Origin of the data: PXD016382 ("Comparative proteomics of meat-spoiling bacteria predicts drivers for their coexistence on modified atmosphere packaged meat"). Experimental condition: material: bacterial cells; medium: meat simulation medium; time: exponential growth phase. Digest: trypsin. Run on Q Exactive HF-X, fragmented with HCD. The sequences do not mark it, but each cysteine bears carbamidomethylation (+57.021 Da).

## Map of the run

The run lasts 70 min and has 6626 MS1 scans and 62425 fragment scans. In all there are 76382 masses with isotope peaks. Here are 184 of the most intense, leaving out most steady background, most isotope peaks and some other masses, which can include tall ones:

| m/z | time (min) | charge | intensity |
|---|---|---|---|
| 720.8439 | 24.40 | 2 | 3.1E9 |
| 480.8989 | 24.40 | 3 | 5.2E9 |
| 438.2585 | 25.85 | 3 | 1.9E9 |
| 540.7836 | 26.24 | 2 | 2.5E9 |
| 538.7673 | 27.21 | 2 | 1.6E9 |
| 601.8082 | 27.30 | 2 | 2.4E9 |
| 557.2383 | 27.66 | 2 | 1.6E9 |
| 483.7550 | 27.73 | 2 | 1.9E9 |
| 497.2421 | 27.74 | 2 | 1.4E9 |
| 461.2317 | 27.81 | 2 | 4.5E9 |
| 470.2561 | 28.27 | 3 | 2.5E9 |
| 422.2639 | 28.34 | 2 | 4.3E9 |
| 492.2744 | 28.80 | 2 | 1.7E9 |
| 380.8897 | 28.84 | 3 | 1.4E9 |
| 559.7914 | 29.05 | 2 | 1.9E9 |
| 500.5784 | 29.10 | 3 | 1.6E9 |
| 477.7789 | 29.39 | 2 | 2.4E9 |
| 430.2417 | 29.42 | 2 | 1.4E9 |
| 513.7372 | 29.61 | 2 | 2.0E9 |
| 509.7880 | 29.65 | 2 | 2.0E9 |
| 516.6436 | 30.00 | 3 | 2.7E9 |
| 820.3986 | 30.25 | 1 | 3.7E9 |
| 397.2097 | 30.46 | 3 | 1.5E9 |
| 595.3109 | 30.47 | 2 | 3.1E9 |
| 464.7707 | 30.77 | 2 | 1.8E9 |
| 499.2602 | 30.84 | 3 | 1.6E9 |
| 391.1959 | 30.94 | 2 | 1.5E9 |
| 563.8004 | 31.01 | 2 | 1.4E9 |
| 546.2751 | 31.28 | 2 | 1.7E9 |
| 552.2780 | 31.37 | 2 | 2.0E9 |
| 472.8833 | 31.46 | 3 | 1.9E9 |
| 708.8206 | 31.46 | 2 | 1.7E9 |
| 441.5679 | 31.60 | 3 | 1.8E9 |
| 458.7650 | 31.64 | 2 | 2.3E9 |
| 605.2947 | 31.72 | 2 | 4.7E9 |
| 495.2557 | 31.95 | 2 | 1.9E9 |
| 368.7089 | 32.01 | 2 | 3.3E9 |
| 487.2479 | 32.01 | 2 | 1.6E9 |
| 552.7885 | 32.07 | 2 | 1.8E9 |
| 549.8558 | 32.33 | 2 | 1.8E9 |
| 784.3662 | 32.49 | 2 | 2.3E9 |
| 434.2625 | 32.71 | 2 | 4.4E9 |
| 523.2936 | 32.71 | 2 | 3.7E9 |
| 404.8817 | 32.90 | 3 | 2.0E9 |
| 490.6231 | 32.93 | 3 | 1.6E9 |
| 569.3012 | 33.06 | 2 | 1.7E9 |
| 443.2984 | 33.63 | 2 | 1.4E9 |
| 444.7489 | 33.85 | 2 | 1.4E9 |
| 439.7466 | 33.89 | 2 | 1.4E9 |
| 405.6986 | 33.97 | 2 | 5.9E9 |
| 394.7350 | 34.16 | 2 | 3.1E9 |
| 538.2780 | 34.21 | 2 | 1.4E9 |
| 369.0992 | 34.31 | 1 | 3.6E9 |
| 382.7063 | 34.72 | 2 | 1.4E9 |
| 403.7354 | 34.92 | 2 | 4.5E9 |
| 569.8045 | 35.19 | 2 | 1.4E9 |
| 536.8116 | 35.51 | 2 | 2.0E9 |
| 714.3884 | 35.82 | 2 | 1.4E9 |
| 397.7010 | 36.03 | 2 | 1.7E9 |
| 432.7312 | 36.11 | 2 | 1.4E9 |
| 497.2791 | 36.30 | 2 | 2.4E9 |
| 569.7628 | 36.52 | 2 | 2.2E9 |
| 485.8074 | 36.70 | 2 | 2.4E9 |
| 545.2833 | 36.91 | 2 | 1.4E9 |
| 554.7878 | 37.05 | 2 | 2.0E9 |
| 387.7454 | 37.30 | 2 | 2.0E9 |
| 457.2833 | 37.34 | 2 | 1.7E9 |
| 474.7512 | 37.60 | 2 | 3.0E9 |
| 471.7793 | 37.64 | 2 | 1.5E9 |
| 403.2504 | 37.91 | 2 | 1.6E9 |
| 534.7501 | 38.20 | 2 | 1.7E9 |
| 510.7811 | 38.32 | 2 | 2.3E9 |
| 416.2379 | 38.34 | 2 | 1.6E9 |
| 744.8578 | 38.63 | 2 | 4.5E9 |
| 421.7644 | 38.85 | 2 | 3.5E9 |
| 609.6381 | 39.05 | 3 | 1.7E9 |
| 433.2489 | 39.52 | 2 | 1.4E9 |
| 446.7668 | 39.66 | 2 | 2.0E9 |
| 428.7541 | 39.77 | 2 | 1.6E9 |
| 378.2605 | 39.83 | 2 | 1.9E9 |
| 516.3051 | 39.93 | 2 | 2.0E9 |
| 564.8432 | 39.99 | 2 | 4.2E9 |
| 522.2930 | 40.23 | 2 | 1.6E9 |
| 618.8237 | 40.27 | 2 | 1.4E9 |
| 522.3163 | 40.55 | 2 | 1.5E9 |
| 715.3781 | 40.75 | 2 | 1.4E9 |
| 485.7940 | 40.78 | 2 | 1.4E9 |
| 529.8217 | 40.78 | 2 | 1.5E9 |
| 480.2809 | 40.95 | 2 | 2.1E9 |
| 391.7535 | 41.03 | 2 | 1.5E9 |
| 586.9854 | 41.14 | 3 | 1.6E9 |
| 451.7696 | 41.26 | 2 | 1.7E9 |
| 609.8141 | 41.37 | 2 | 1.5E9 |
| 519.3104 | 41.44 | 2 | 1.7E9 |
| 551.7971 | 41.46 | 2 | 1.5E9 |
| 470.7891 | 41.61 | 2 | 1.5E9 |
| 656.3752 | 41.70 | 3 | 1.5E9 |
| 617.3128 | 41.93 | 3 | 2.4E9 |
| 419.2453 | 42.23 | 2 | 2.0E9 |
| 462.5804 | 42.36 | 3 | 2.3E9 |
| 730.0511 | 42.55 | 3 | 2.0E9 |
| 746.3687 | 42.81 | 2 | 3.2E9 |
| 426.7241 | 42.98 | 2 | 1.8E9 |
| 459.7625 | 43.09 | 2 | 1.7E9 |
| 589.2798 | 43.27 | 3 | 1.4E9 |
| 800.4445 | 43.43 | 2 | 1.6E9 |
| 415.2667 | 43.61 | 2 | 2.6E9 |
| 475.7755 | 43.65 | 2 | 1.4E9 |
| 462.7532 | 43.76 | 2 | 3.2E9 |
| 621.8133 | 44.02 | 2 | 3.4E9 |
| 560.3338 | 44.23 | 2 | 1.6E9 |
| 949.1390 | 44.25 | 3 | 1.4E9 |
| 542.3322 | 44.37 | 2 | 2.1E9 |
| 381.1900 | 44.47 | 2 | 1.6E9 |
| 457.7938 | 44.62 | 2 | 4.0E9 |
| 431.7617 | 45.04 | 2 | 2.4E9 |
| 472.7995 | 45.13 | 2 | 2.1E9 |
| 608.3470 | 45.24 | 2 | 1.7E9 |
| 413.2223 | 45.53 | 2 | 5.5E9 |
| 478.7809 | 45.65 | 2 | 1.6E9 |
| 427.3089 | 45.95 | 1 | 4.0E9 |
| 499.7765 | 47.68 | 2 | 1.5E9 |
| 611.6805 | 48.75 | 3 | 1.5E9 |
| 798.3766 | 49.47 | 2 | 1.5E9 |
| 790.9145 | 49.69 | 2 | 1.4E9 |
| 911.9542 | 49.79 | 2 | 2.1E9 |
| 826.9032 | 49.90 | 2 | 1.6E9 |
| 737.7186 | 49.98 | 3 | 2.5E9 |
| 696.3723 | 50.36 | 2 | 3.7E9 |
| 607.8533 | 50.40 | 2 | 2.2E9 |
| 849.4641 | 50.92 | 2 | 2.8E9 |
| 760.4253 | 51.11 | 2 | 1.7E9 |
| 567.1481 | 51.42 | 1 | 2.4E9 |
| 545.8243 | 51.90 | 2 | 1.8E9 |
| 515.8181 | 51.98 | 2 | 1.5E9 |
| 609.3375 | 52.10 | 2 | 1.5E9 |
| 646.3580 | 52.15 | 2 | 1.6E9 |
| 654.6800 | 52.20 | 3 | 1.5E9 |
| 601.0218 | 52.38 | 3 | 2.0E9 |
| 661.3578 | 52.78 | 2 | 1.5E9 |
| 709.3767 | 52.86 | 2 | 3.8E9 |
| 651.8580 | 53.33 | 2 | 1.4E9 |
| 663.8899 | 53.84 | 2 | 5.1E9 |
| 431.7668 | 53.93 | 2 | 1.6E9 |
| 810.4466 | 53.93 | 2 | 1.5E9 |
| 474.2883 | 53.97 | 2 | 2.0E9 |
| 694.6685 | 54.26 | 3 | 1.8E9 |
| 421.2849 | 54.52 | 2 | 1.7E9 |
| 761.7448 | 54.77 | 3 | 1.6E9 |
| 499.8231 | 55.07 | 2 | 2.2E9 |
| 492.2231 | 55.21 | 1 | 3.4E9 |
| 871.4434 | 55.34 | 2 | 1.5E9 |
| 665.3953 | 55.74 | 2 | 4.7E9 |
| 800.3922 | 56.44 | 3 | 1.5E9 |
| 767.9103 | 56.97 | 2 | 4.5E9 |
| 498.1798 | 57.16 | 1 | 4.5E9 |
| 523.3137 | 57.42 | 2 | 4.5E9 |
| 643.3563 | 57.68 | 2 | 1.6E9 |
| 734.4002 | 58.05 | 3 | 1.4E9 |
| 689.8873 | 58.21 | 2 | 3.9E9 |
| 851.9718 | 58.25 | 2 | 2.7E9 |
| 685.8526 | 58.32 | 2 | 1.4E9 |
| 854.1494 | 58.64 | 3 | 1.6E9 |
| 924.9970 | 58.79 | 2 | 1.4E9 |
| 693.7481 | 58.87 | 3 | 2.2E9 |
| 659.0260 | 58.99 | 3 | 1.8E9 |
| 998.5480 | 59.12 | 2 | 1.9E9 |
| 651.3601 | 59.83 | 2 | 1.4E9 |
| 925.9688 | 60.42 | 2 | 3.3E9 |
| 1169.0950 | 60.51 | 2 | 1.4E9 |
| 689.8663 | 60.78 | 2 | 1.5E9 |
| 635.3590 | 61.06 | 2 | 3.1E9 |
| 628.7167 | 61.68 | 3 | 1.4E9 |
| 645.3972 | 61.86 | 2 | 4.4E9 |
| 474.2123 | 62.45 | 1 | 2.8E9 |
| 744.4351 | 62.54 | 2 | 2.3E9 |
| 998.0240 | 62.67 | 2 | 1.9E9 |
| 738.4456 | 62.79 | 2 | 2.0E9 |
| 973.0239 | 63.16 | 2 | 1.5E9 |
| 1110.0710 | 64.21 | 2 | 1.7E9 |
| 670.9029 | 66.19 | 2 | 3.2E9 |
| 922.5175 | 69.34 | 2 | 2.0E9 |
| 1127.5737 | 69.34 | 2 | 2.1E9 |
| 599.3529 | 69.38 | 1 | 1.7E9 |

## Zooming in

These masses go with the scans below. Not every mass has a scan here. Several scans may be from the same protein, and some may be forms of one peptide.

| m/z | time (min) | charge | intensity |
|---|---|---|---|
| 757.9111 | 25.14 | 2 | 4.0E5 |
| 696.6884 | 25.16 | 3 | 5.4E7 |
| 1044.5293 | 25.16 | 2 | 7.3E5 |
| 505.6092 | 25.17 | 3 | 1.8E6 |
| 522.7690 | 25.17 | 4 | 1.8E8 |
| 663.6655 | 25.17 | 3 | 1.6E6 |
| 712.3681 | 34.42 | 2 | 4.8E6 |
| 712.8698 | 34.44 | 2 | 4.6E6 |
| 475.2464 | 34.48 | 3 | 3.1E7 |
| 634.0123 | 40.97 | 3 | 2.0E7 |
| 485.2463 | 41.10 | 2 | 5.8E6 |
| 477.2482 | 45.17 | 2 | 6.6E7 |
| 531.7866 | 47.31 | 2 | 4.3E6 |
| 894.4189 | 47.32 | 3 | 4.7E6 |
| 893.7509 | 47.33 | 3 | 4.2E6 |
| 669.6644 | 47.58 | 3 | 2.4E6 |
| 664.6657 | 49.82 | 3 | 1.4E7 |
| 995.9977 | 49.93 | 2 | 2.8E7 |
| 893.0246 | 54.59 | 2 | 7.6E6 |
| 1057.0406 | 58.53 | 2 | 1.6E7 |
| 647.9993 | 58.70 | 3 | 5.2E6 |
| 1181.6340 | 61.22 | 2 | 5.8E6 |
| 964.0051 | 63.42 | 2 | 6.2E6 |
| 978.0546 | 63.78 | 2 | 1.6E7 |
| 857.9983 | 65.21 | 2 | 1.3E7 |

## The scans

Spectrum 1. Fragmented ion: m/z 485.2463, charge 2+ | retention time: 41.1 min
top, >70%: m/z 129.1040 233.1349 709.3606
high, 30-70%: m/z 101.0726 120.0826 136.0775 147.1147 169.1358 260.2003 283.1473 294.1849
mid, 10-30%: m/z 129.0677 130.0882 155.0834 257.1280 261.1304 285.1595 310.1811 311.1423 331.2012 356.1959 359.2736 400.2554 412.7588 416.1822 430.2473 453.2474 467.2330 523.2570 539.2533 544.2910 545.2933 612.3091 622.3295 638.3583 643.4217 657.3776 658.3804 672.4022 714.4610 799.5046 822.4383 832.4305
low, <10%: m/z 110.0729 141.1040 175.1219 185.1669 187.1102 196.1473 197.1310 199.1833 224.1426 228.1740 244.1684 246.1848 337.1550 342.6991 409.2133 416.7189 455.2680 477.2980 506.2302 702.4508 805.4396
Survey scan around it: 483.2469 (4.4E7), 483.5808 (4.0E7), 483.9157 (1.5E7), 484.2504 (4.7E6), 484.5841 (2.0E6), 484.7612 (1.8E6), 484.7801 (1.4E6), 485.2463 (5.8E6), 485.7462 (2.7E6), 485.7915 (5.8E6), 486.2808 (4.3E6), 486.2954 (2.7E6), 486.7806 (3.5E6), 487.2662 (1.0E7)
Sequence: M(+15.99)ISVNDFK, firm, 99%
Protein: Elongation factor P (efp, A0AAW9K1X3)
Assigned peaks:
147.1147  y(1)
294.1849  y(2)
409.2133  y(3)
523.2570  y(4)
622.3295  y(5)
709.3606  y(6)
822.4383  y(7)
261.1304  b(2)
129.1040  y(1)-18
130.0882  y(1)-17
506.2302  y(4)-17
197.1310  b(2)-64
612.3091  b(6)-64
233.1349  a(2)
453.2474  parent-64(2+)
416.1822  internal-SVND
120.0826  F immonium

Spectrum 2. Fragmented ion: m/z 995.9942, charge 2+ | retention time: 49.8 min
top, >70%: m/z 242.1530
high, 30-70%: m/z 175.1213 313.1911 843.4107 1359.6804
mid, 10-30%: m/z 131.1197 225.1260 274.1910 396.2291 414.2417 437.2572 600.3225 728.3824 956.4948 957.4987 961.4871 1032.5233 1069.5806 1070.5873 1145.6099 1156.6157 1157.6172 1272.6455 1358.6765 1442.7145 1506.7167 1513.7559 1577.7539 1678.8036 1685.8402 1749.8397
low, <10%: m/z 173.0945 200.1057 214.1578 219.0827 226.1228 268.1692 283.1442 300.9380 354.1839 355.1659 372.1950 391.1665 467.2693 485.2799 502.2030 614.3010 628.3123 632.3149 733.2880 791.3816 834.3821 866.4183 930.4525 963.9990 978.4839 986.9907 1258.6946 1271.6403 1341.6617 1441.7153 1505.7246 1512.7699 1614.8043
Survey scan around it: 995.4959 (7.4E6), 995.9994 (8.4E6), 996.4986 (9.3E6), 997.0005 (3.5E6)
Sequence: IQATAM(+15.99)SDSLIDQYYVR at M+1, good, 90%
Protein: DEAD-box ATP-dependent RNA helicase CshA (cshA, A0AAW9JPV5)
Assigned peaks:
175.1213  y(1)
274.1910  y(2)
437.2572  y(3)
600.3225  y(4)
728.3824  y(5)
843.4107  y(6)
956.4948  y(7)
1069.5806  y(8)
1156.6157  y(9)
1271.6403  y(10)
1358.6765  y(11)
1505.7246  y(12)
242.1530  b(2)
313.1911  b(3)
414.2417  b(4)
485.2799  b(5)
632.3149  b(6)
834.3821  b(8)
1341.6617  y(11)-17
1441.7153  y(12)-64
225.1260  b(2)-17
396.2291  b(4)-18
467.2693  b(5)-18
614.3010  b(6)-18
214.1578  a(2)
986.9907  parent-17(2+)
173.0945  internal-AT
200.1057  internal-QA
219.0827  internal-AM(+15.99)
372.1950  internal-QATA
391.1665  internal-ATAM(+15.99)
957.4987  y(7)+i
1070.5873  y(8)+i
1157.6172  y(9)+i
1272.6455  y(10)+i
1359.6804  y(11)+i
1442.7145  y(12)-64+i
1506.7167  y(12)+i

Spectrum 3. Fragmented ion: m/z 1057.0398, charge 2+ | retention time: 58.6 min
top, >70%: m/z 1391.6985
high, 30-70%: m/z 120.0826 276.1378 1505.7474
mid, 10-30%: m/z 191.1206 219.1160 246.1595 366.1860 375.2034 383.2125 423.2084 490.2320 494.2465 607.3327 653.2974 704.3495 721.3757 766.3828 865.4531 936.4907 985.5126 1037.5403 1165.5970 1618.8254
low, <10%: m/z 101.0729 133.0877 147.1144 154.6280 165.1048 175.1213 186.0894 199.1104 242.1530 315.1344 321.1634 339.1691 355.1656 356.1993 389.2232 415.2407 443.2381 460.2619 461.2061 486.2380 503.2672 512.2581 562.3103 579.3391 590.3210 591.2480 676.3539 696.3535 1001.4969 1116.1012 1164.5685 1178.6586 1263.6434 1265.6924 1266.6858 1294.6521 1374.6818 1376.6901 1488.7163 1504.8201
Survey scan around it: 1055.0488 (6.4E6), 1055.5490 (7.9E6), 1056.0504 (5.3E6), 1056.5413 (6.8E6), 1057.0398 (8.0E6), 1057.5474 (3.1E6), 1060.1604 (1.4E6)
Sequence: AFFQLNPEQTAVLYDEAR at M+1, firm, 99%
Protein: 23S rRNA (Uracil(1939)-C(5))-methyltransferase RlmD (rlmD, A0AAW9K162)
Assigned peaks:
175.1213  y(1)
246.1595  y(2)
375.2034  y(3)
490.2320  y(4)
653.2974  y(5)
766.3828  y(6)
865.4531  y(7)
936.4907  y(8)
1037.5403  y(9)
1165.5970  y(10)
1294.6521  y(11)
1391.6985  y(12)
696.3535  y(12)(2+)
1505.7474  y(13)
1618.8254  y(14)
219.1160  b(2)
366.1860  b(3)
494.2465  b(4)
607.3327  b(5)
721.3757  b(6)
1374.6818  y(12)-17
1488.7163  y(13)-17
704.3495  b(6)-17
191.1206  a(2)
579.3391  a(5)
242.1530  internal-QL
276.1378  internal-FQ
355.1656  internal-PEQ
356.1993  internal-QLN
389.2232  internal-FQL
423.2084  internal-FFQ
503.2672  internal-FQLN
101.0729  Q immonium
120.0826  F immonium

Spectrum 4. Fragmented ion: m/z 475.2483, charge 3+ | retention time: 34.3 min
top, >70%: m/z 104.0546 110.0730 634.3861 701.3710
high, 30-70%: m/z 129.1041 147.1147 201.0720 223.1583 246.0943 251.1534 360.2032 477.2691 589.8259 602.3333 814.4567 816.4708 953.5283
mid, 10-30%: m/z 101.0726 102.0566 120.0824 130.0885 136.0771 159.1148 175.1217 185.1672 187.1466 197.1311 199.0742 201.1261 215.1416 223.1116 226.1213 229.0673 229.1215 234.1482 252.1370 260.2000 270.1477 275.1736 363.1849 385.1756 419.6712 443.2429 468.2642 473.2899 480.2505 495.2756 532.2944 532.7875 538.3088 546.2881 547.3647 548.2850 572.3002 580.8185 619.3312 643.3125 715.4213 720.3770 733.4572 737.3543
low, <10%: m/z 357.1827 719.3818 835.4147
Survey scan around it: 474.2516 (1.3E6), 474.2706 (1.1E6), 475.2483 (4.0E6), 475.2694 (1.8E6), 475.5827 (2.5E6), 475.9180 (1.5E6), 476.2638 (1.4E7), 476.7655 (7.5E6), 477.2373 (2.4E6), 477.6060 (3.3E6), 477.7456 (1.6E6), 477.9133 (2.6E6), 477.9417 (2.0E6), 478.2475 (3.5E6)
Sequence: MNPQHTIEIGQR, firm, 99%
Protein: 23S rRNA (Uracil(1939)-C(5))-methyltransferase RlmD (rlmD, A0AAW9K162)
Assigned peaks:
175.1217  y(1)
360.2032  y(3)
473.2899  y(4)
602.3333  y(5)
715.4213  y(6)
816.4708  y(7)
953.5283  y(8)
477.2691  y(8)(2+)
589.8259  y(10)(2+)
246.0943  b(2)
468.2642  y(8)-18(2+)
532.2944  y(9)-18(2+)
532.7875  y(9)-17(2+)
580.8185  y(10)-18(2+)
229.0673  b(2)-17
363.1849  internal-PQH
101.0726  Q immonium
102.0566  E immonium
104.0546  M immonium
110.0730  H immonium

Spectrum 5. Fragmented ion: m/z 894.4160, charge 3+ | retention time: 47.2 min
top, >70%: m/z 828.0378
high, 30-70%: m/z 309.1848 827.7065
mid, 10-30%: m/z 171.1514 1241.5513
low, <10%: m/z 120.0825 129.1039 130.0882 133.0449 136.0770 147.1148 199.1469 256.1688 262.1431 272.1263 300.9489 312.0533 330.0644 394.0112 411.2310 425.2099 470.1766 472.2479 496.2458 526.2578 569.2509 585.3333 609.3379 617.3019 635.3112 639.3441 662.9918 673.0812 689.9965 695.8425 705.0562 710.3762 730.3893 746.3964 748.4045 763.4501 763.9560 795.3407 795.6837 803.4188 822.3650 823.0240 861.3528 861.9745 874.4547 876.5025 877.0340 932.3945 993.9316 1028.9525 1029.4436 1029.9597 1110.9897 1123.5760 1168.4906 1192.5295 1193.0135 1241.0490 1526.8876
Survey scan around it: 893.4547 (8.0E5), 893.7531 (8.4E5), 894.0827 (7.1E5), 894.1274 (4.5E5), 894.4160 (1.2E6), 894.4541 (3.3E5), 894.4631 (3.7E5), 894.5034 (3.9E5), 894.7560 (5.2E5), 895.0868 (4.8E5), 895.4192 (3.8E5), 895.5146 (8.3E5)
Sequence: VVPPCDVYEACGGCQ(+0.98)LQHLAYDK at M+1, fair, 65%; else VVPPCDVYEACGGCQLQHLAYDK at M+2, speculative, 20%
Protein: 23S rRNA (Uracil(1939)-C(5))-methyltransferase RlmD (rlmD, A0AAW9K162)
Assigned peaks under the best match:
147.1148  y(1)
262.1431  y(2)
425.2099  y(3)
496.2458  y(4)
609.3379  y(5)
746.3964  y(6)
874.4547  y(7)
695.8425  y(12)(2+)
1193.0135  y(20)(2+)
795.6837  y(20)(3+)
1241.5513  y(21)(2+)
828.0378  y(21)(3+)
199.1469  b(2)
129.1039  y(1)-18
130.0882  y(1)-17
171.1514  a(2)
133.0449  C(cam) immonium
136.0770  Y immonium

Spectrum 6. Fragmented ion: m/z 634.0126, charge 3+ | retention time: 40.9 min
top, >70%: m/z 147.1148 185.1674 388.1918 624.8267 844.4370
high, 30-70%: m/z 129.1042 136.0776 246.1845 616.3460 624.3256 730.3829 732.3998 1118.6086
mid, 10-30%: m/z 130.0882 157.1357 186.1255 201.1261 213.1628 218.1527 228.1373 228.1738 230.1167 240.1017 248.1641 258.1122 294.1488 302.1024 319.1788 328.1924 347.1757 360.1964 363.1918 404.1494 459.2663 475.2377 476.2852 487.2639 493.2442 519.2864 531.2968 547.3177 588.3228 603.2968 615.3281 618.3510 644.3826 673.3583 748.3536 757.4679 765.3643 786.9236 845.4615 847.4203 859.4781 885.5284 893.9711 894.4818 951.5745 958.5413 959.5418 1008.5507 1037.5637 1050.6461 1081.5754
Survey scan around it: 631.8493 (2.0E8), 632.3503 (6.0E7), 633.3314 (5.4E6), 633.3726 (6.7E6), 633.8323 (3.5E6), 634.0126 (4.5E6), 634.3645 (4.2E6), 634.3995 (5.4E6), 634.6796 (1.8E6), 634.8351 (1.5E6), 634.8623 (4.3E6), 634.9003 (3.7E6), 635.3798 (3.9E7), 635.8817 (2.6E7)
Sequence: LVDINNCIVQRPETTK, firm, 99%
Protein: 23S rRNA (Uracil(1939)-C(5))-methyltransferase RlmD (rlmD, A0AAW9K162)
Assigned peaks:
147.1148  y(1)
248.1641  y(2)
859.4781  y(7)
958.5413  y(8)
673.3583  y(11)(2+)
730.3829  y(12)(2+)
786.9236  y(13)(2+)
844.4370  y(14)(2+)
893.9711  y(15)(2+)
213.1628  b(2)
328.1924  b(3)
129.1042  y(1)-18
130.0882  y(1)-17
185.1674  a(2)
959.5418  y(8)+i

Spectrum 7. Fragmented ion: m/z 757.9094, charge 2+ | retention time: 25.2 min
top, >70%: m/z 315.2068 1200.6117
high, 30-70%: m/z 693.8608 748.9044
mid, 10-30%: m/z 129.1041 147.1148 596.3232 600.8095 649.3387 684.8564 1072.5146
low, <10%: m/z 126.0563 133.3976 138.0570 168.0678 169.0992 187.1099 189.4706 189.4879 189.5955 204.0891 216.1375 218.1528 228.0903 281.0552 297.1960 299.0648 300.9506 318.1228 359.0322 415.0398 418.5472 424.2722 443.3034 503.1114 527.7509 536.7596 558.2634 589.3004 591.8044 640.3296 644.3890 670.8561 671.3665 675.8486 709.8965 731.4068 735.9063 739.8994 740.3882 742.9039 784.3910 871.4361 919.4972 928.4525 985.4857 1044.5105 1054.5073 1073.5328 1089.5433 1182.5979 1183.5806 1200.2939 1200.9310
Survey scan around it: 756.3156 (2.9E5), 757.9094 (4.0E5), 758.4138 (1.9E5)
Sequence: PGIRGDTSSGGSKPAK, firm, 99%
Protein: Elongation factor P (efp, A0AAW9K1X3)
Assigned peaks:
147.1148  y(1)
218.1528  y(2)
315.2068  y(3)
443.3034  y(4)
919.4972  y(10)
424.2722  b(4)
596.3232  b(6)
871.4361  b(9)
928.4525  b(10)
985.4857  b(11)
1072.5146  b(12)
536.7596  b(12)(2+)
1200.6117  b(13)
600.8095  b(13)(2+)
649.3387  b(14)(2+)
684.8564  b(15)(2+)
129.1041  y(1)-18
297.1960  y(3)-18
1073.5328  y(12)-18
1054.5073  b(12)-18
527.7509  b(12)-18(2+)
1182.5979  b(13)-18
1183.5806  b(13)-17
591.8044  b(13)-18(2+)
640.3296  b(14)-18(2+)
675.8486  b(15)-18(2+)
748.9044  parent-18(2+)
169.0992  internal-PA
216.1375  internal-SK

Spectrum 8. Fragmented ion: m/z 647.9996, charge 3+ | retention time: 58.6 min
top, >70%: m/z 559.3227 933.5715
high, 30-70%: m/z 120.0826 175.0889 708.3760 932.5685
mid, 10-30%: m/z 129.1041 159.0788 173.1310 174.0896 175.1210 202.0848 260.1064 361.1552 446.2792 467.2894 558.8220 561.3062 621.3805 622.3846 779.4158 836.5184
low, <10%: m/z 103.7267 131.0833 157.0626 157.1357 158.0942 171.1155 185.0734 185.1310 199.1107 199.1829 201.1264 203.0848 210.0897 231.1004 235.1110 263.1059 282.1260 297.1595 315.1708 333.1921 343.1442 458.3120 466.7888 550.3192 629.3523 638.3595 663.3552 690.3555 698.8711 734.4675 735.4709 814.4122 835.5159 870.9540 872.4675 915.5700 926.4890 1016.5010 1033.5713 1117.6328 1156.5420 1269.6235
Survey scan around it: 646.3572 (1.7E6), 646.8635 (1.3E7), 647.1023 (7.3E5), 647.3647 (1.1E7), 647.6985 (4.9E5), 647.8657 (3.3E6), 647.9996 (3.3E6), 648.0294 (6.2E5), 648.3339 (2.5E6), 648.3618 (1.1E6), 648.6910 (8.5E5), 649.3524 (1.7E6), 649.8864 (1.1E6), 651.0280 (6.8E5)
Sequence: NSITEKLDDFAFDLSAR, firm, 99%
Protein: 23S rRNA (Uracil(1939)-C(5))-methyltransferase RlmD (rlmD, A0AAW9K162)
Assigned peaks:
175.1210  y(1)
333.1921  y(3)
446.2792  y(4)
561.3062  y(5)
708.3760  y(6)
779.4158  y(7)
926.4890  y(8)
1156.5420  y(10)
1269.6235  y(11)
814.4122  y(14)(2+)
870.9540  y(15)(2+)
202.0848  b(2)
315.1708  b(3)
1016.5010  b(9)
158.0942  y(1)-17
297.1595  b(3)-18
174.0896  a(2)
120.0826  F immonium

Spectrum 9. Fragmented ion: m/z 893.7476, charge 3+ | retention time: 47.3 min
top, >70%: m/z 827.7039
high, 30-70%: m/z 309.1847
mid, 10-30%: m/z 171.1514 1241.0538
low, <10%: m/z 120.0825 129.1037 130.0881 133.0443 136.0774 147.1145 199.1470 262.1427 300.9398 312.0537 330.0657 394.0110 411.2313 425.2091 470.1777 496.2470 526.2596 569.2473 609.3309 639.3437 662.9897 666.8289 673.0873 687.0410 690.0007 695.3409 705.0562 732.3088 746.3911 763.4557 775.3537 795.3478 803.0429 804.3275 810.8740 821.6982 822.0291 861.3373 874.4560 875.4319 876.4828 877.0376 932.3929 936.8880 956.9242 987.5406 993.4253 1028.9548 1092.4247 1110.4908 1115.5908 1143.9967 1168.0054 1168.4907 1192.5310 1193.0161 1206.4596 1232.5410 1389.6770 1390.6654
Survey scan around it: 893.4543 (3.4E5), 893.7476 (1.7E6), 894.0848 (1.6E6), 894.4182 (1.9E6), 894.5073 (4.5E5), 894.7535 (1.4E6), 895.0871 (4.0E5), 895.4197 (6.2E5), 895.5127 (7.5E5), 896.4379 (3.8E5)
Sequence: VVPPCDVYEACGGCQLQHLAYDK, firm, 99%
Protein: 23S rRNA (Uracil(1939)-C(5))-methyltransferase RlmD (rlmD, A0AAW9K162)
Assigned peaks:
147.1145  y(1)
262.1427  y(2)
425.2091  y(3)
496.2470  y(4)
609.3309  y(5)
746.3911  y(6)
874.4560  y(7)
987.5406  y(8)
1115.5908  y(9)
666.8289  y(11)(2+)
1389.6770  y(12)
695.3409  y(12)(2+)
775.3537  y(13)(2+)
810.8740  y(14)(2+)
956.9242  y(16)(2+)
1143.9967  y(19)(2+)
1192.5310  y(20)(2+)
795.3478  y(20)(3+)
1241.0538  y(21)(2+)
827.7039  y(21)(3+)
199.1470  b(2)
129.1037  y(1)-18
130.0881  y(1)-17
1232.5410  y(21)-17(2+)
171.1514  a(2)
470.1777  internal-PPCD
569.2473  internal-PPCDV
732.3088  internal-PPCDVY
133.0443  C(cam) immonium
136.0774  Y immonium

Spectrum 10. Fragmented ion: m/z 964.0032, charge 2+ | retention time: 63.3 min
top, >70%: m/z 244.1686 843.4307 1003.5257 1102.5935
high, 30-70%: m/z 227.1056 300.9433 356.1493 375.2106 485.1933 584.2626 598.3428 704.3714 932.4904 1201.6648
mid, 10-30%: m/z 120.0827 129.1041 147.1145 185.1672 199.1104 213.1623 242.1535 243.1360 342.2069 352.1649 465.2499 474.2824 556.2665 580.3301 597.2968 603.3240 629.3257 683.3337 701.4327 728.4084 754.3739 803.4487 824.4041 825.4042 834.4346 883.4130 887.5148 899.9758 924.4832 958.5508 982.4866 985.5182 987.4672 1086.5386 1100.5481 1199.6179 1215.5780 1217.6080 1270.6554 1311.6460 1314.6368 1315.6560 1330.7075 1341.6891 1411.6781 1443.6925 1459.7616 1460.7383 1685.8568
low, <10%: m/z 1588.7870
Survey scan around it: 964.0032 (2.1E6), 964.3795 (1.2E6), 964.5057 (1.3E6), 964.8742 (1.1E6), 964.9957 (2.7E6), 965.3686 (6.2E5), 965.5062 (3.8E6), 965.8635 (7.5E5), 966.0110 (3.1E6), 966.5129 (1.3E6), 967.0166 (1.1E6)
Sequence: GALPEEEVVAEVTEVMPK, firm, 99%
Protein: 23S rRNA (Uracil(1939)-C(5))-methyltransferase RlmD (rlmD, A0AAW9K162)
Assigned peaks:
147.1145  y(1)
244.1686  y(2)
375.2106  y(3)
474.2824  y(4)
603.3240  y(5)
704.3714  y(6)
803.4487  y(7)
932.4904  y(8)
1003.5257  y(9)
1102.5935  y(10)
1201.6648  y(11)
1330.7075  y(12)
1459.7616  y(13)
1588.7870  y(14)
1685.8568  y(15)
843.4307  y(15)(2+)
899.9758  y(16)(2+)
242.1535  b(3)
597.2968  b(6)
825.4042  b(8)
924.4832  b(9)
129.1041  y(1)-18
985.5182  y(9)-18
834.4346  y(15)-18(2+)
199.1104  internal-PE-28
227.1056  internal-PE
356.1493  internal-PEE
485.1933  internal-PEEE
584.2626  internal-PEEEV
683.3337  internal-PEEEVV
Looks chimeric with: GNPTIEVEVYTESGAFGR/2 at m/z 963.48, with y(8) 824.4041, y(9) 987.4672, y(10) 1086.5386, y(11) 1215.5780, y(13) 1443.6925

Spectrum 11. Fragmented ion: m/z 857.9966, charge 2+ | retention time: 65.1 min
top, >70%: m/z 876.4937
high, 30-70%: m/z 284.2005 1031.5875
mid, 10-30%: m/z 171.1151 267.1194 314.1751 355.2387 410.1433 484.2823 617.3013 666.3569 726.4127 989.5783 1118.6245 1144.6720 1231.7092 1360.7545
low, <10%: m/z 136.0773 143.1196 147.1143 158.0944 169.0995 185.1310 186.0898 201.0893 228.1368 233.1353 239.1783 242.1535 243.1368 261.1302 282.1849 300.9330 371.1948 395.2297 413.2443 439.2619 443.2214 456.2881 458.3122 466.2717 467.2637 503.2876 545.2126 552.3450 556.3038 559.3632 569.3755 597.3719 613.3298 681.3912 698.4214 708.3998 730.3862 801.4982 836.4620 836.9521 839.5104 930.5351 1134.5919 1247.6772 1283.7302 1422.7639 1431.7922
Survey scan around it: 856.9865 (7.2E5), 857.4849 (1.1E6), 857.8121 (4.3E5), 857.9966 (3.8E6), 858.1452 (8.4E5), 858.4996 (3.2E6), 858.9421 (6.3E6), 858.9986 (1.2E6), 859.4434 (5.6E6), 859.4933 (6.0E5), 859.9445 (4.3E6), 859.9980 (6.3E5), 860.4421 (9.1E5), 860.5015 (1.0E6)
Sequence: GLLAELEIPIYNEIK, firm, 99%
Protein: 23S rRNA (Uracil(1939)-C(5))-methyltransferase RlmD (rlmD, A0AAW9K162)
Assigned peaks:
147.1143  y(1)
503.2876  y(4)
666.3569  y(5)
876.4937  y(7)
989.5783  y(8)
1118.6245  y(9)
1231.7092  y(10)
1360.7545  y(11)
1431.7922  y(12)
171.1151  b(2)
284.2005  b(3)
355.2387  b(4)
484.2823  b(5)
597.3719  b(6)
726.4127  b(7)
466.2717  b(5)-18
708.3998  b(7)-18
143.1196  a(2)
456.2881  a(5)
569.3755  a(6)
698.4214  a(7)
185.1310  internal-LA
201.0893  internal-AE
243.1368  internal-EL
314.1751  internal-LAE
443.2214  internal-AELE
617.3013  internal-PIYNE
730.3862  internal-PIYNEI
136.0773  Y immonium
Looks chimeric with: MYDYITEELTGILR/2 at m/z 858.94, with b(3) 410.1433, y(4) 458.3122, y(5) 559.3632, y(7) 801.4982, y(8) 930.5351, y(9) 1031.5875, y(10) 1144.6720, y(12) 1422.7639

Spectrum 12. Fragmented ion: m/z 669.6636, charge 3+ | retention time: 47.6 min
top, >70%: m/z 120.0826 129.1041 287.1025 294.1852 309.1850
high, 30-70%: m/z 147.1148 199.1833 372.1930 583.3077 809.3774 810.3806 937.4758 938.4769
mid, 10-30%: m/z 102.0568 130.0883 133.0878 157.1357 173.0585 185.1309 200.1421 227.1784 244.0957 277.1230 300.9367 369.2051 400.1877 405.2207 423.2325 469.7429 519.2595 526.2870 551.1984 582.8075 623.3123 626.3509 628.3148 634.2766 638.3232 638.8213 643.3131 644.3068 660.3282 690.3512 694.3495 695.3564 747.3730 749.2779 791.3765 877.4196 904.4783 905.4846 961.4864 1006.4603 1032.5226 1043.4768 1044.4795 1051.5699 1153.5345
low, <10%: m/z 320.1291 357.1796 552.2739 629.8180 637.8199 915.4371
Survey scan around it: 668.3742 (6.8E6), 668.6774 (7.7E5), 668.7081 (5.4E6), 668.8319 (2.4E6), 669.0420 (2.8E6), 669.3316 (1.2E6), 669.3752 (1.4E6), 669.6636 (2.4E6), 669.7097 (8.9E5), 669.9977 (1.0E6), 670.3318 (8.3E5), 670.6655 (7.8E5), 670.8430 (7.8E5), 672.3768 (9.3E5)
Sequence: M(+15.99)TEENQIIAGLYGEGTHK, good, 90%
Protein: 23S rRNA (Uracil(1939)-C(5))-methyltransferase RlmD (rlmD, A0AAW9K162)
Assigned peaks:
147.1148  y(1)
628.3148  y(6)
791.3765  y(7)
961.4864  y(9)
1032.5226  y(10)
749.2779  b(6)
129.1041  y(1)-18
130.0883  y(1)-17
102.0568  E immonium

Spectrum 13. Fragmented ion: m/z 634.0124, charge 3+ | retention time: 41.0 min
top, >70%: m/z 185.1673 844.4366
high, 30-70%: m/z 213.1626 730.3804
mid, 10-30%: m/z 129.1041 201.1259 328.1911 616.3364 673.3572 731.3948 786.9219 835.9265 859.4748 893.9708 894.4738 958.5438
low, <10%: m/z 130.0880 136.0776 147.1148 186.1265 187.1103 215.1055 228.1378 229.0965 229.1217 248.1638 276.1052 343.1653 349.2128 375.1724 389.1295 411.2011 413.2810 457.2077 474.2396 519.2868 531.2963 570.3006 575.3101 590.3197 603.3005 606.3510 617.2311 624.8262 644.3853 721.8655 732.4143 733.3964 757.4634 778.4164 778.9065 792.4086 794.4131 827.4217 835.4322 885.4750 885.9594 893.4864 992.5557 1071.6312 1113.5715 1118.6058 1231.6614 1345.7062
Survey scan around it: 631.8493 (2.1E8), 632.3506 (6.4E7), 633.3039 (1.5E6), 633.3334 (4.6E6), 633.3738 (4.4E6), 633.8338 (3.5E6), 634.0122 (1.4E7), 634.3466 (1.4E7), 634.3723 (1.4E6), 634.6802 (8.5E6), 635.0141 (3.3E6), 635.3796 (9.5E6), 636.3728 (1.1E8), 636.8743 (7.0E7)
The same precursor as scan 6 and at about the same time. Shared peaks include scan 6's y(2), y(7), y(8), y(11)(2+), y(12)(2+), y(13)(2+), y(14)(2+) and y(15)(2+).
Sequence: LVDINNCIVQRPETTK, firm, 99%
Protein: 23S rRNA (Uracil(1939)-C(5))-methyltransferase RlmD (rlmD, A0AAW9K162)
Assigned peaks:
147.1148  y(1)
248.1638  y(2)
349.2128  y(3)
575.3101  y(5)
859.4748  y(7)
958.5438  y(8)
1071.6312  y(9)
1231.6614  y(10)
616.3364  y(10)(2+)
1345.7062  y(11)
673.3572  y(11)(2+)
730.3804  y(12)(2+)
786.9219  y(13)(2+)
844.4366  y(14)(2+)
893.9708  y(15)(2+)
213.1626  b(2)
328.1911  b(3)
129.1041  y(1)-18
130.0880  y(1)-17
721.8655  y(12)-17(2+)
778.4164  y(13)-17(2+)
835.4322  y(14)-18(2+)
835.9265  y(14)-17(2+)
185.1673  a(2)
187.1103  internal-VD-28
201.1259  internal-DI-28
215.1055  internal-VD
228.1378  internal-IN
229.0965  internal-NN
229.1217  internal-DI
343.1653  internal-DIN
389.1295  internal-NNC
457.2077  internal-DINN
894.4738  y(15)(2+)+i

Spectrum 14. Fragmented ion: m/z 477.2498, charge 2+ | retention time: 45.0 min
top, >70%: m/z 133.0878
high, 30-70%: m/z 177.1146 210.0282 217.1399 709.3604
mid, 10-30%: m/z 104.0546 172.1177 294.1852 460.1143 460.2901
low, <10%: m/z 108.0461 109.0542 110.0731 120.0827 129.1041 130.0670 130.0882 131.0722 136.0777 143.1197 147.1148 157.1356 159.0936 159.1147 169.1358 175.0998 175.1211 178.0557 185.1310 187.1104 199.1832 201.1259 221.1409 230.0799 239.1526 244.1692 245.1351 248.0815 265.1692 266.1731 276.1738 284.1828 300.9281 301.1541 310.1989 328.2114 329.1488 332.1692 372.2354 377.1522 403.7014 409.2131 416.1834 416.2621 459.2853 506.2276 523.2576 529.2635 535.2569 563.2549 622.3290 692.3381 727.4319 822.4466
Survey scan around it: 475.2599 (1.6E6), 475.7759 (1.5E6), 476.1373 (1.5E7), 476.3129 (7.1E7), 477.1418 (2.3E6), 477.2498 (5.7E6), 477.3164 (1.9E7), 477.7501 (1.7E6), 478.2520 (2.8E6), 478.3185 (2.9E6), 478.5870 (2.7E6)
Against scan 1, this peptide measures about 15.99 Da lighter. Recurring here: that scan's y(1), y(2), y(3), y(4), y(5), y(6) and y(7). Moved by the same mass: scan 1's b(2) to 245.1351.
Sequence: MISVNDFK, firm, 99%
Protein: Elongation factor P (efp, A0AAW9K1X3)
Assigned peaks:
147.1148  y(1)
294.1852  y(2)
409.2131  y(3)
523.2576  y(4)
622.3290  y(5)
709.3604  y(6)
822.4466  y(7)
245.1351  b(2)
332.1692  b(3)
129.1041  y(1)-18
130.0882  y(1)-17
276.1738  y(2)-18
506.2276  y(4)-17
692.3381  y(6)-17
217.1399  a(2)
301.1541  internal-SVN
329.1488  internal-VND
377.1522  internal-NDF
416.1834  internal-SVND
104.0546  M immonium
120.0827  F immonium

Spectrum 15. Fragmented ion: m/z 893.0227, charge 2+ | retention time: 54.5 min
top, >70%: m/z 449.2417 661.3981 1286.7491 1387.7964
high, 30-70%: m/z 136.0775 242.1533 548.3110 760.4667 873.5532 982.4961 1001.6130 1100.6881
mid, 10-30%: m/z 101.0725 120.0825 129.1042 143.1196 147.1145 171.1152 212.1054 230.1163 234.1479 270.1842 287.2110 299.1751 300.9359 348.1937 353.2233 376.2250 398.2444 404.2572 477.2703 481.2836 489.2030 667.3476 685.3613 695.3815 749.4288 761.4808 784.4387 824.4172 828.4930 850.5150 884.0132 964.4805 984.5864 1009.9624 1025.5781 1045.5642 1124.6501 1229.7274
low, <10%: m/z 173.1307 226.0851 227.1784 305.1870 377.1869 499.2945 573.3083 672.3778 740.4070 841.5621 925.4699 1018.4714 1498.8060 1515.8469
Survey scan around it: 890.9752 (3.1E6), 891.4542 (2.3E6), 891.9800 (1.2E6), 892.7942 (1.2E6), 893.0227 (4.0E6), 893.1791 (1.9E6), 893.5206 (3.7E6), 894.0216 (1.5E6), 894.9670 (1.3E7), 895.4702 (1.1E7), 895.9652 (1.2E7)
Sequence: VGIQTGEVQLVLVTNSK, firm, 99%
Protein: 23S rRNA (Uracil(1939)-C(5))-methyltransferase RlmD (rlmD, A0AAW9K162)
Assigned peaks:
147.1145  y(1)
234.1479  y(2)
348.1937  y(3)
449.2417  y(4)
548.3110  y(5)
661.3981  y(6)
760.4667  y(7)
873.5532  y(8)
1001.6130  y(9)
1100.6881  y(10)
1229.7274  y(11)
1286.7491  y(12)
1387.7964  y(13)
1515.8469  y(14)
270.1842  b(3)
398.2444  b(4)
499.2945  b(5)
685.3613  b(7)
1025.5781  b(10)
1124.6501  b(11)
984.5864  y(9)-17
749.4288  y(14)-18(2+)
481.2836  b(5)-18
667.3476  b(7)-18
129.1042  a(2)
884.0132  parent-18(2+)
143.1196  internal-GI-28
171.1152  internal-GI
212.1054  internal-QT-18
230.1163  internal-QT
242.1533  internal-IQ
299.1751  internal-GIQ
101.0725  Q immonium

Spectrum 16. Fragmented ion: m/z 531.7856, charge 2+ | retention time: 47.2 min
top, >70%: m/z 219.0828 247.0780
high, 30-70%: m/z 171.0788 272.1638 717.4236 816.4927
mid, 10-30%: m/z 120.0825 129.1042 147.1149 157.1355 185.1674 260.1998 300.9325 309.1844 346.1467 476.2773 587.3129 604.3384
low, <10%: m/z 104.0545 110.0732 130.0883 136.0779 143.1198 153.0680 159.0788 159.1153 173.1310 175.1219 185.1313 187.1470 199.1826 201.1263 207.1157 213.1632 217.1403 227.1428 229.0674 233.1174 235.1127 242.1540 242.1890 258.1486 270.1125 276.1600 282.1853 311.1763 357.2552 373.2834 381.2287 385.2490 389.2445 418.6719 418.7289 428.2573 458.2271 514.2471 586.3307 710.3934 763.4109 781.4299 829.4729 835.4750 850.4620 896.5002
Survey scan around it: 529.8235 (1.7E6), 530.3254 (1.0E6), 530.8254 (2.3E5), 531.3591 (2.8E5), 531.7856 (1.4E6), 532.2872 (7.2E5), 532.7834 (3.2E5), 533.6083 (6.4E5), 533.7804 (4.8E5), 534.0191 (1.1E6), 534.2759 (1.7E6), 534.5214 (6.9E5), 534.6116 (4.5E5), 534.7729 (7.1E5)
Sequence: DMVLQSLEK, firm, 99%
Protein: 23S rRNA (Uracil(1939)-C(5))-methyltransferase RlmD (rlmD, A0AAW9K162)
Assigned peaks:
147.1149  y(1)
276.1600  y(2)
389.2445  y(3)
476.2773  y(4)
604.3384  y(5)
717.4236  y(6)
816.4927  y(7)
247.0780  b(2)
346.1467  b(3)
129.1042  y(1)-18
130.0883  y(1)-17
258.1486  y(2)-18
586.3307  y(5)-18
587.3129  y(5)-17
229.0674  b(2)-18
219.0828  a(2)
173.1310  internal-SL-28
185.1674  internal-VL-28
201.1263  internal-SL
213.1632  internal-VL
242.1540  internal-LQ
428.2573  internal-VLQS
458.2271  internal-QSLE
104.0545  M immonium

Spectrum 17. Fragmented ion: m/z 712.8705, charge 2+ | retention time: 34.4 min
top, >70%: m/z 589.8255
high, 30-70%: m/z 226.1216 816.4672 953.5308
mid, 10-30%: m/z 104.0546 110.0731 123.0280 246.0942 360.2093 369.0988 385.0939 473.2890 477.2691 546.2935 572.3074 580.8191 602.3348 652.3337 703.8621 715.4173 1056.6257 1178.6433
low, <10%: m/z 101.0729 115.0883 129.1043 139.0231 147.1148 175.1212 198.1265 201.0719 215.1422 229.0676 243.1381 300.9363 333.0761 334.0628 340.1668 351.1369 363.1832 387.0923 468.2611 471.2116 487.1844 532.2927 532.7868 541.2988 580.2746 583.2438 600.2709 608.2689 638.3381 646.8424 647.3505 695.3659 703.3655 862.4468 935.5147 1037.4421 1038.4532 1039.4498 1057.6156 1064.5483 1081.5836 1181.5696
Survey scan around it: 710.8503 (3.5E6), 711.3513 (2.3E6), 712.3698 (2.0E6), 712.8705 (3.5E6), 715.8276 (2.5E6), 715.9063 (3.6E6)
Sequence: MNPQHTIEIGQR at M+1, firm, 99%
Protein: 23S rRNA (Uracil(1939)-C(5))-methyltransferase RlmD (rlmD, A0AAW9K162)
Assigned peaks:
175.1212  y(1)
473.2890  y(4)
602.3348  y(5)
715.4173  y(6)
816.4672  y(7)
953.5308  y(8)
477.2691  y(8)(2+)
1081.5836  y(9)
541.2988  y(9)(2+)
1178.6433  y(10)
589.8255  y(10)(2+)
646.8424  y(11)(2+)
246.0942  b(2)
471.2116  b(4)
608.2689  b(5)
935.5147  y(8)-18
468.2611  y(8)-18(2+)
532.2927  y(9)-18(2+)
532.7868  y(9)-17(2+)
580.8191  y(10)-18(2+)
638.3381  y(11)-17(2+)
229.0676  b(2)-17
580.2746  a(5)
703.3655  parent-18(2+)
703.8621  parent-17(2+)
198.1265  internal-PQ-28
215.1422  internal-TI
226.1216  internal-PQ
243.1381  internal-IE
340.1668  internal-NPQ
363.1832  internal-PQH
101.0729  Q immonium
104.0546  M immonium
110.0731  H immonium

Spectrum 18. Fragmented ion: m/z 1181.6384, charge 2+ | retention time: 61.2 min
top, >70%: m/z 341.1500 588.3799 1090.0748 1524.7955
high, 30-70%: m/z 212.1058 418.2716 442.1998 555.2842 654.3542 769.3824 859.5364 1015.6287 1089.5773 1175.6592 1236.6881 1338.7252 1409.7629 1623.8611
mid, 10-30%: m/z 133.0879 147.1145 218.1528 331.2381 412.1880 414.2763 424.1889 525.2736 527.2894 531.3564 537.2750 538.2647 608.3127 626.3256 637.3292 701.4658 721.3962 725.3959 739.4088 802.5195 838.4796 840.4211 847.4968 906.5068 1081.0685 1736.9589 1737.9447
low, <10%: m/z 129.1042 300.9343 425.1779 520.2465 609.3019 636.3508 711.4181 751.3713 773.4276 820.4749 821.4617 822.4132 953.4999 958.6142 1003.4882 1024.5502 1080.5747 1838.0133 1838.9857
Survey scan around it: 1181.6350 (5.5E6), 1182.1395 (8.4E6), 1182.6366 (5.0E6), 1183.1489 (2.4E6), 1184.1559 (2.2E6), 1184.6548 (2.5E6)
Sequence: LAPNETLVDAYCGVGTIGLSLAK, firm, 99%
Protein: 23S rRNA (Uracil(1939)-C(5))-methyltransferase RlmD (rlmD, A0AAW9K162)
Assigned peaks:
147.1145  y(1)
218.1528  y(2)
331.2381  y(3)
418.2716  y(4)
531.3564  y(5)
588.3799  y(6)
701.4658  y(7)
802.5195  y(8)
859.5364  y(9)
958.6142  y(10)
1015.6287  y(11)
1175.6592  y(12)
1338.7252  y(13)
1409.7629  y(14)
1524.7955  y(15)
1623.8611  y(16)
1736.9589  y(17)
1838.0133  y(18)
1089.5773  y(21)(2+)
525.2736  b(5)
626.3256  b(6)
739.4088  b(7)
838.4796  b(8)
953.4999  b(9)
1024.5502  b(10)
129.1042  y(1)-18
1080.5747  y(21)-18(2+)
1081.0685  y(21)-17(2+)
608.3127  b(6)-18
609.3019  b(6)-17
721.3962  b(7)-18
820.4749  b(8)-18
711.4181  a(7)
212.1058  internal-PN
341.1500  internal-PNE
412.1880  internal-APNE
442.1998  internal-PNET
555.2842  internal-PNETL
654.3542  internal-PNETLV
1090.0748  y(21)(2+)+i

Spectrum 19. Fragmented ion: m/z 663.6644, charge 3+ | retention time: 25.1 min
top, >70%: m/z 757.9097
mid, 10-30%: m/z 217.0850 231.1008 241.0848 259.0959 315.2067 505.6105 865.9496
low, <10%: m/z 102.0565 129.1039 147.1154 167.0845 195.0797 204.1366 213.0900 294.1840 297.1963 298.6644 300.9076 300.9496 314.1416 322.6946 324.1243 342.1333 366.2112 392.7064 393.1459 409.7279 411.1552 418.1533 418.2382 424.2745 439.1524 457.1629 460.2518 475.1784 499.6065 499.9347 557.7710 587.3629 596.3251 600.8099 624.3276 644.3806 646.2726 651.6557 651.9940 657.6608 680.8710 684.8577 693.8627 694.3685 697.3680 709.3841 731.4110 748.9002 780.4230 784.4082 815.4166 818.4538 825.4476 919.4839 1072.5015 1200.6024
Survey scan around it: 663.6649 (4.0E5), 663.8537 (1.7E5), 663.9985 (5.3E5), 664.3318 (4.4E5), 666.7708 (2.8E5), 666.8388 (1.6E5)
Sequence: EETDPGIRGDTSSGGSKPAK, firm, 99%
Protein: Elongation factor P (efp, A0AAW9K1X3)
Assigned peaks:
147.1154  y(1)
315.2067  y(3)
587.3629  y(6)
294.1840  y(6)(2+)
644.3806  y(7)
322.6946  y(7)(2+)
731.4110  y(8)
366.2112  y(8)(2+)
818.4538  y(9)
409.7279  y(9)(2+)
460.2518  y(10)(2+)
624.3276  y(13)(2+)
680.8710  y(14)(2+)
709.3841  y(15)(2+)
757.9097  y(16)(2+)
815.4166  y(17)(2+)
865.9496  y(18)(2+)
259.0959  b(2)
475.1784  b(4)
129.1039  y(1)-18
297.1963  y(3)-18
748.9002  y(16)-18(2+)
241.0848  b(2)-18
342.1333  b(3)-18
457.1629  b(4)-18
102.0565  a(1)
231.1008  a(2)
657.6608  parent-18(3+)
213.0900  internal-DP
217.0850  internal-TD
314.1416  internal-TDP
424.2745  internal-PGIR
596.3251  internal-PGIRGD

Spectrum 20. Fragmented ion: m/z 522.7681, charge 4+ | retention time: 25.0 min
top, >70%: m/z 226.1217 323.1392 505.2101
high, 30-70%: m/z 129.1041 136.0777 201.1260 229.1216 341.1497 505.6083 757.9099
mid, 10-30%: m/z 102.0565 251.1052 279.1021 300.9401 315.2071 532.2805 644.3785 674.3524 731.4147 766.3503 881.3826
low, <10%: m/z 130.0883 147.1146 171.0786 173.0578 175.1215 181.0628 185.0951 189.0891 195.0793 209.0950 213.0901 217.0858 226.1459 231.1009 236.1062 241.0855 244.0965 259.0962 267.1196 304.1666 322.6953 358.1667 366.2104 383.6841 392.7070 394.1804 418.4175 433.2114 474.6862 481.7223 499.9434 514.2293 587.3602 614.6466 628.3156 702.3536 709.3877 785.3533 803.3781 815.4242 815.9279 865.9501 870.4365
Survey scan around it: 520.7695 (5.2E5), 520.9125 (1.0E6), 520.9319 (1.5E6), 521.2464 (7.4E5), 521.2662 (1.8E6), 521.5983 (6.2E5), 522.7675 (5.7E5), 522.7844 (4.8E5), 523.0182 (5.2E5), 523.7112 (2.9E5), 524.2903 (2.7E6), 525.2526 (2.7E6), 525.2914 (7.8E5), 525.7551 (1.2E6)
Compared with scan 19, the neutral mass is about 99.07 Da heavier. The two peak together, so the shorter may have broken off the longer in the ion source. Recurring here: scan 19's y(7), y(7)(2+), y(8), y(8)(2+), y(15)(2+), y(16)(2+), y(17)(2+) and y(18)(2+). Shifted by that mass: scan 19's b(2) to 358.1667 (b(3) here).
Sequence: VEETDPGIRGDTSSGGSKPAK, good, 90%
Protein: Elongation factor P (efp, A0AAW9K1X3)
Assigned peaks:
147.1146  y(1)
315.2071  y(3)
587.3602  y(6)
644.3785  y(7)
322.6953  y(7)(2+)
731.4147  y(8)
366.2104  y(8)(2+)
709.3877  y(15)(2+)
757.9099  y(16)(2+)
505.6083  y(16)(3+)
815.4242  y(17)(2+)
865.9501  y(18)(2+)
229.1216  b(2)
358.1667  b(3)
129.1041  y(1)-18
130.0883  y(1)-17
201.1260  a(2)
102.0565  E immonium
815.9279  y(17)(2+)+i
Looks chimeric with: YDSM(+15.99)VEER/2 at m/z 522.73, with y(1) 175.1215, b(2) 279.1021, y(2) 304.1666, y(3) 433.2114, y(4) 532.2805, y(6) 766.3503, y(7) 881.3826

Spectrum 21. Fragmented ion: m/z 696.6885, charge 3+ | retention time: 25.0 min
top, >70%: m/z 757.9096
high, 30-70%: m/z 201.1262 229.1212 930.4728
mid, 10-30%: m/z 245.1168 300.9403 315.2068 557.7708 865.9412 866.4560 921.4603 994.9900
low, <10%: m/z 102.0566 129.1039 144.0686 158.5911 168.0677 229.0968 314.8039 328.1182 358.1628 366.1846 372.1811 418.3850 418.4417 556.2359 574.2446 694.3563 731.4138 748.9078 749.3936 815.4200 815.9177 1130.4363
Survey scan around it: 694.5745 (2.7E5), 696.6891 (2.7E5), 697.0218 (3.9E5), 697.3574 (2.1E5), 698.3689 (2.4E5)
The same neutral mass as scan 20, in a different charge state and at about the same time. Shared peaks include scan 20's b(2), b(3), y(3), y(8), y(16)(2+), y(17)(2+) and y(18)(2+).
Sequence: VEETDPGIRGDTSSGGSKPAK, good, 90%
Protein: Elongation factor P (efp, A0AAW9K1X3)
Assigned peaks:
315.2068  y(3)
731.4138  y(8)
757.9096  y(16)(2+)
815.4200  y(17)(2+)
865.9412  y(18)(2+)
930.4728  y(19)(2+)
994.9900  y(20)(2+)
229.1212  b(2)
358.1628  b(3)
574.2446  b(5)
129.1039  y(1)-18
748.9078  y(16)-18(2+)
749.3936  y(16)-17(2+)
921.4603  y(19)-18(2+)
556.2359  b(5)-18
201.1262  a(2)
102.0566  E immonium
815.9177  y(17)(2+)+i

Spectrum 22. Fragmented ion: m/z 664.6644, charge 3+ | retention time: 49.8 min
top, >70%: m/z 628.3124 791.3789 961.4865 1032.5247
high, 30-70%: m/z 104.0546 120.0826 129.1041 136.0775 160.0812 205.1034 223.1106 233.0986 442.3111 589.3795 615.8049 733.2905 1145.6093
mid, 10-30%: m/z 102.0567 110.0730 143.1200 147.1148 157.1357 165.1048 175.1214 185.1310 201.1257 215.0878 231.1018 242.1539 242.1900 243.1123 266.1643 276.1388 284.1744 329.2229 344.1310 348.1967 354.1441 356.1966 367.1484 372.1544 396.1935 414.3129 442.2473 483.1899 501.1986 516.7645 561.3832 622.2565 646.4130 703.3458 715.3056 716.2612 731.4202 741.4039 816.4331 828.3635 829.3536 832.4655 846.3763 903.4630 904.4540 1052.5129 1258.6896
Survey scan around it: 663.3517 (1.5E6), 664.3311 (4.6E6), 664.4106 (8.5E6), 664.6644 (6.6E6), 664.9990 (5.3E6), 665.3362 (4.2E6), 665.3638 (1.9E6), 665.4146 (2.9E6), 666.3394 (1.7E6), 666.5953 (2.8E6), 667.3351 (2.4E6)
Sequence: MTEENQIIAGLYGEGTHK at M+1, firm, 99%
Protein: 23S rRNA (Uracil(1939)-C(5))-methyltransferase RlmD (rlmD, A0AAW9K162)
Assigned peaks:
147.1148  y(1)
284.1744  y(2)
442.2473  y(4)
628.3124  y(6)
791.3789  y(7)
396.1935  y(7)(2+)
961.4865  y(9)
1032.5247  y(10)
516.7645  y(10)(2+)
1145.6093  y(11)
1258.6896  y(12)
233.0986  b(2)
733.2905  b(6)
846.3763  b(7)
129.1041  y(1)-18
266.1643  y(2)-18
215.0878  b(2)-18
344.1310  b(3)-18
716.2612  b(6)-17
828.3635  b(7)-18
829.3536  b(7)-17
205.1034  a(2)
157.1357  internal-IA-28
185.1310  internal-IA
231.1018  internal-TE
242.1539  internal-QI
243.1123  internal-NQ
354.1441  internal-ENQ-18
356.1966  internal-NQI
372.1544  internal-ENQ
501.1986  internal-EENQ
102.0567  E immonium
104.0546  M immonium
110.0730  H immonium
136.0775  Y immonium

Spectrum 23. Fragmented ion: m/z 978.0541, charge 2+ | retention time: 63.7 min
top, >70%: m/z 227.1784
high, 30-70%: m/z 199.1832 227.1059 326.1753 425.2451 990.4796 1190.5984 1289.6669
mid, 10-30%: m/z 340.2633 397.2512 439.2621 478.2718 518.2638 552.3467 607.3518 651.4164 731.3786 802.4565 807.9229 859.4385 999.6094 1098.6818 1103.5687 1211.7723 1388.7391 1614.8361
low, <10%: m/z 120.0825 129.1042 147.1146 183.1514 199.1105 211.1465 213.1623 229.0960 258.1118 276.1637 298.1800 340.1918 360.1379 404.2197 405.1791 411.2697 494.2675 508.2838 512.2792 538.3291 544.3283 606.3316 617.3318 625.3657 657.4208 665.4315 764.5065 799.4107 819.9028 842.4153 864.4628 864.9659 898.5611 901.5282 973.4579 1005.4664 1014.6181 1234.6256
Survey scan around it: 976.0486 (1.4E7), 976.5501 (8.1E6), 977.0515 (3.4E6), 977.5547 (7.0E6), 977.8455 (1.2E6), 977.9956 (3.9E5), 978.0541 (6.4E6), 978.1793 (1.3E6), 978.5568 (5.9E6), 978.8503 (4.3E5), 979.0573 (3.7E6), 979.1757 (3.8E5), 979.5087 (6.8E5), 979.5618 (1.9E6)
Sequence: ILLPEVVSIMQNVNQEK at M+1, firm, 99%
Protein: 23S rRNA (Uracil(1939)-C(5))-methyltransferase RlmD (rlmD, A0AAW9K162)
Assigned peaks:
147.1146  y(1)
404.2197  y(3)
518.2638  y(4)
617.3318  y(5)
731.3786  y(6)
859.4385  y(7)
990.4796  y(8)
1103.5687  y(9)
1190.5984  y(10)
1289.6669  y(11)
1388.7391  y(12)
1614.8361  y(14)
807.9229  y(14)(2+)
864.4628  y(15)(2+)
227.1784  b(2)
340.2633  b(3)
665.4315  b(6)
764.5065  b(7)
129.1042  y(1)-18
842.4153  y(7)-17
973.4579  y(8)-17
799.4107  y(14)-17(2+)
199.1832  a(2)
183.1514  internal-LP-28
199.1105  internal-PE-28
211.1465  internal-LP
227.1059  internal-PE
258.1118  internal-QE
326.1753  internal-PEV
340.1918  internal-LPE
425.2451  internal-PEVV
439.2621  internal-LPEV
512.2792  internal-PEVVS
625.3657  internal-PEVVSI
864.9659  y(15)(2+)+i

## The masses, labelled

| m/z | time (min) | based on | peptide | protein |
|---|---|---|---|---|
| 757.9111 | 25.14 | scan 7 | PGIRGDTSSGGSKPAK | efp |
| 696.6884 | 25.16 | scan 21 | VEETDPGIRGDTSSGGSKPAK | efp |
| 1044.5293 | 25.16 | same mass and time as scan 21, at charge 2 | VEETDPGIRGDTSSGGSKPAK | efp |
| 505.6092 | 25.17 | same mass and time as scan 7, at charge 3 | PGIRGDTSSGGSKPAK | efp |
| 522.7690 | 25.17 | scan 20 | VEETDPGIRGDTSSGGSKPAK | efp |
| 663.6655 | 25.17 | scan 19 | EETDPGIRGDTSSGGSKPAK | efp |
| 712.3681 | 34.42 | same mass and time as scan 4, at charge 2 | MNPQHTIEIGQR | rlmD |
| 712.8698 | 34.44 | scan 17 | MNPQHTIEIGQR at M+1 | rlmD |
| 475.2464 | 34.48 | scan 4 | MNPQHTIEIGQR | rlmD |
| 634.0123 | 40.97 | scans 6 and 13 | LVDINNCIVQRPETTK | rlmD |
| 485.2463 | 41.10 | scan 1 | M(+15.99)ISVNDFK | efp |
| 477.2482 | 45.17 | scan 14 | MISVNDFK | efp |
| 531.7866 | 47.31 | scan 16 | DMVLQSLEK | rlmD |
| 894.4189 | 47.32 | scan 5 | VVPPCDVYEACGGCQ(+0.98)LQHLAYDK at M+1 (uncertain) | rlmD |
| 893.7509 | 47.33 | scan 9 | VVPPCDVYEACGGCQLQHLAYDK | rlmD |
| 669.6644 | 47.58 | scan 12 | M(+15.99)TEENQIIAGLYGEGTHK | rlmD |
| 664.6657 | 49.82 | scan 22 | MTEENQIIAGLYGEGTHK at M+1 | rlmD |
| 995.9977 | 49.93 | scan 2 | IQATAM(+15.99)SDSLIDQYYVR at M+1 | cshA |
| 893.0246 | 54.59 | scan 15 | VGIQTGEVQLVLVTNSK | rlmD |
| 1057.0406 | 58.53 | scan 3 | AFFQLNPEQTAVLYDEAR at M+1 | rlmD |
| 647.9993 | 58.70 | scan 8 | NSITEKLDDFAFDLSAR | rlmD |
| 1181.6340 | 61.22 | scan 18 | LAPNETLVDAYCGVGTIGLSLAK | rlmD |
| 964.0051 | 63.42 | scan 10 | GALPEEEVVAEVTEVMPK | rlmD |
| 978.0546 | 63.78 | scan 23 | ILLPEVVSIMQNVNQEK at M+1 | rlmD |
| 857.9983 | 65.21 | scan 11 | GLLAELEIPIYNEIK | rlmD |

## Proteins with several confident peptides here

- Scans 1, 7, 14, 19, 20 and 21: 4 peptides of Elongation factor P (efp, A0AAW9K1X3). These scans cover residues 1-8 and 133-153 of its 185 residues.
- Scans 3, 4, 5, 6, 8, 9, 10, 11, 12, 13, 15, 16, 17, 18, 22 and 23: 12 peptides of 23S rRNA (Uracil(1939)-C(5))-methyltransferase RlmD (rlmD, A0AAW9K162). These scans cover residues 1-12, 39-56, 73-95, 102-110, 143-176, 183-197, 209-225, 239-255, 271-305 and 310-332 of its 458 residues.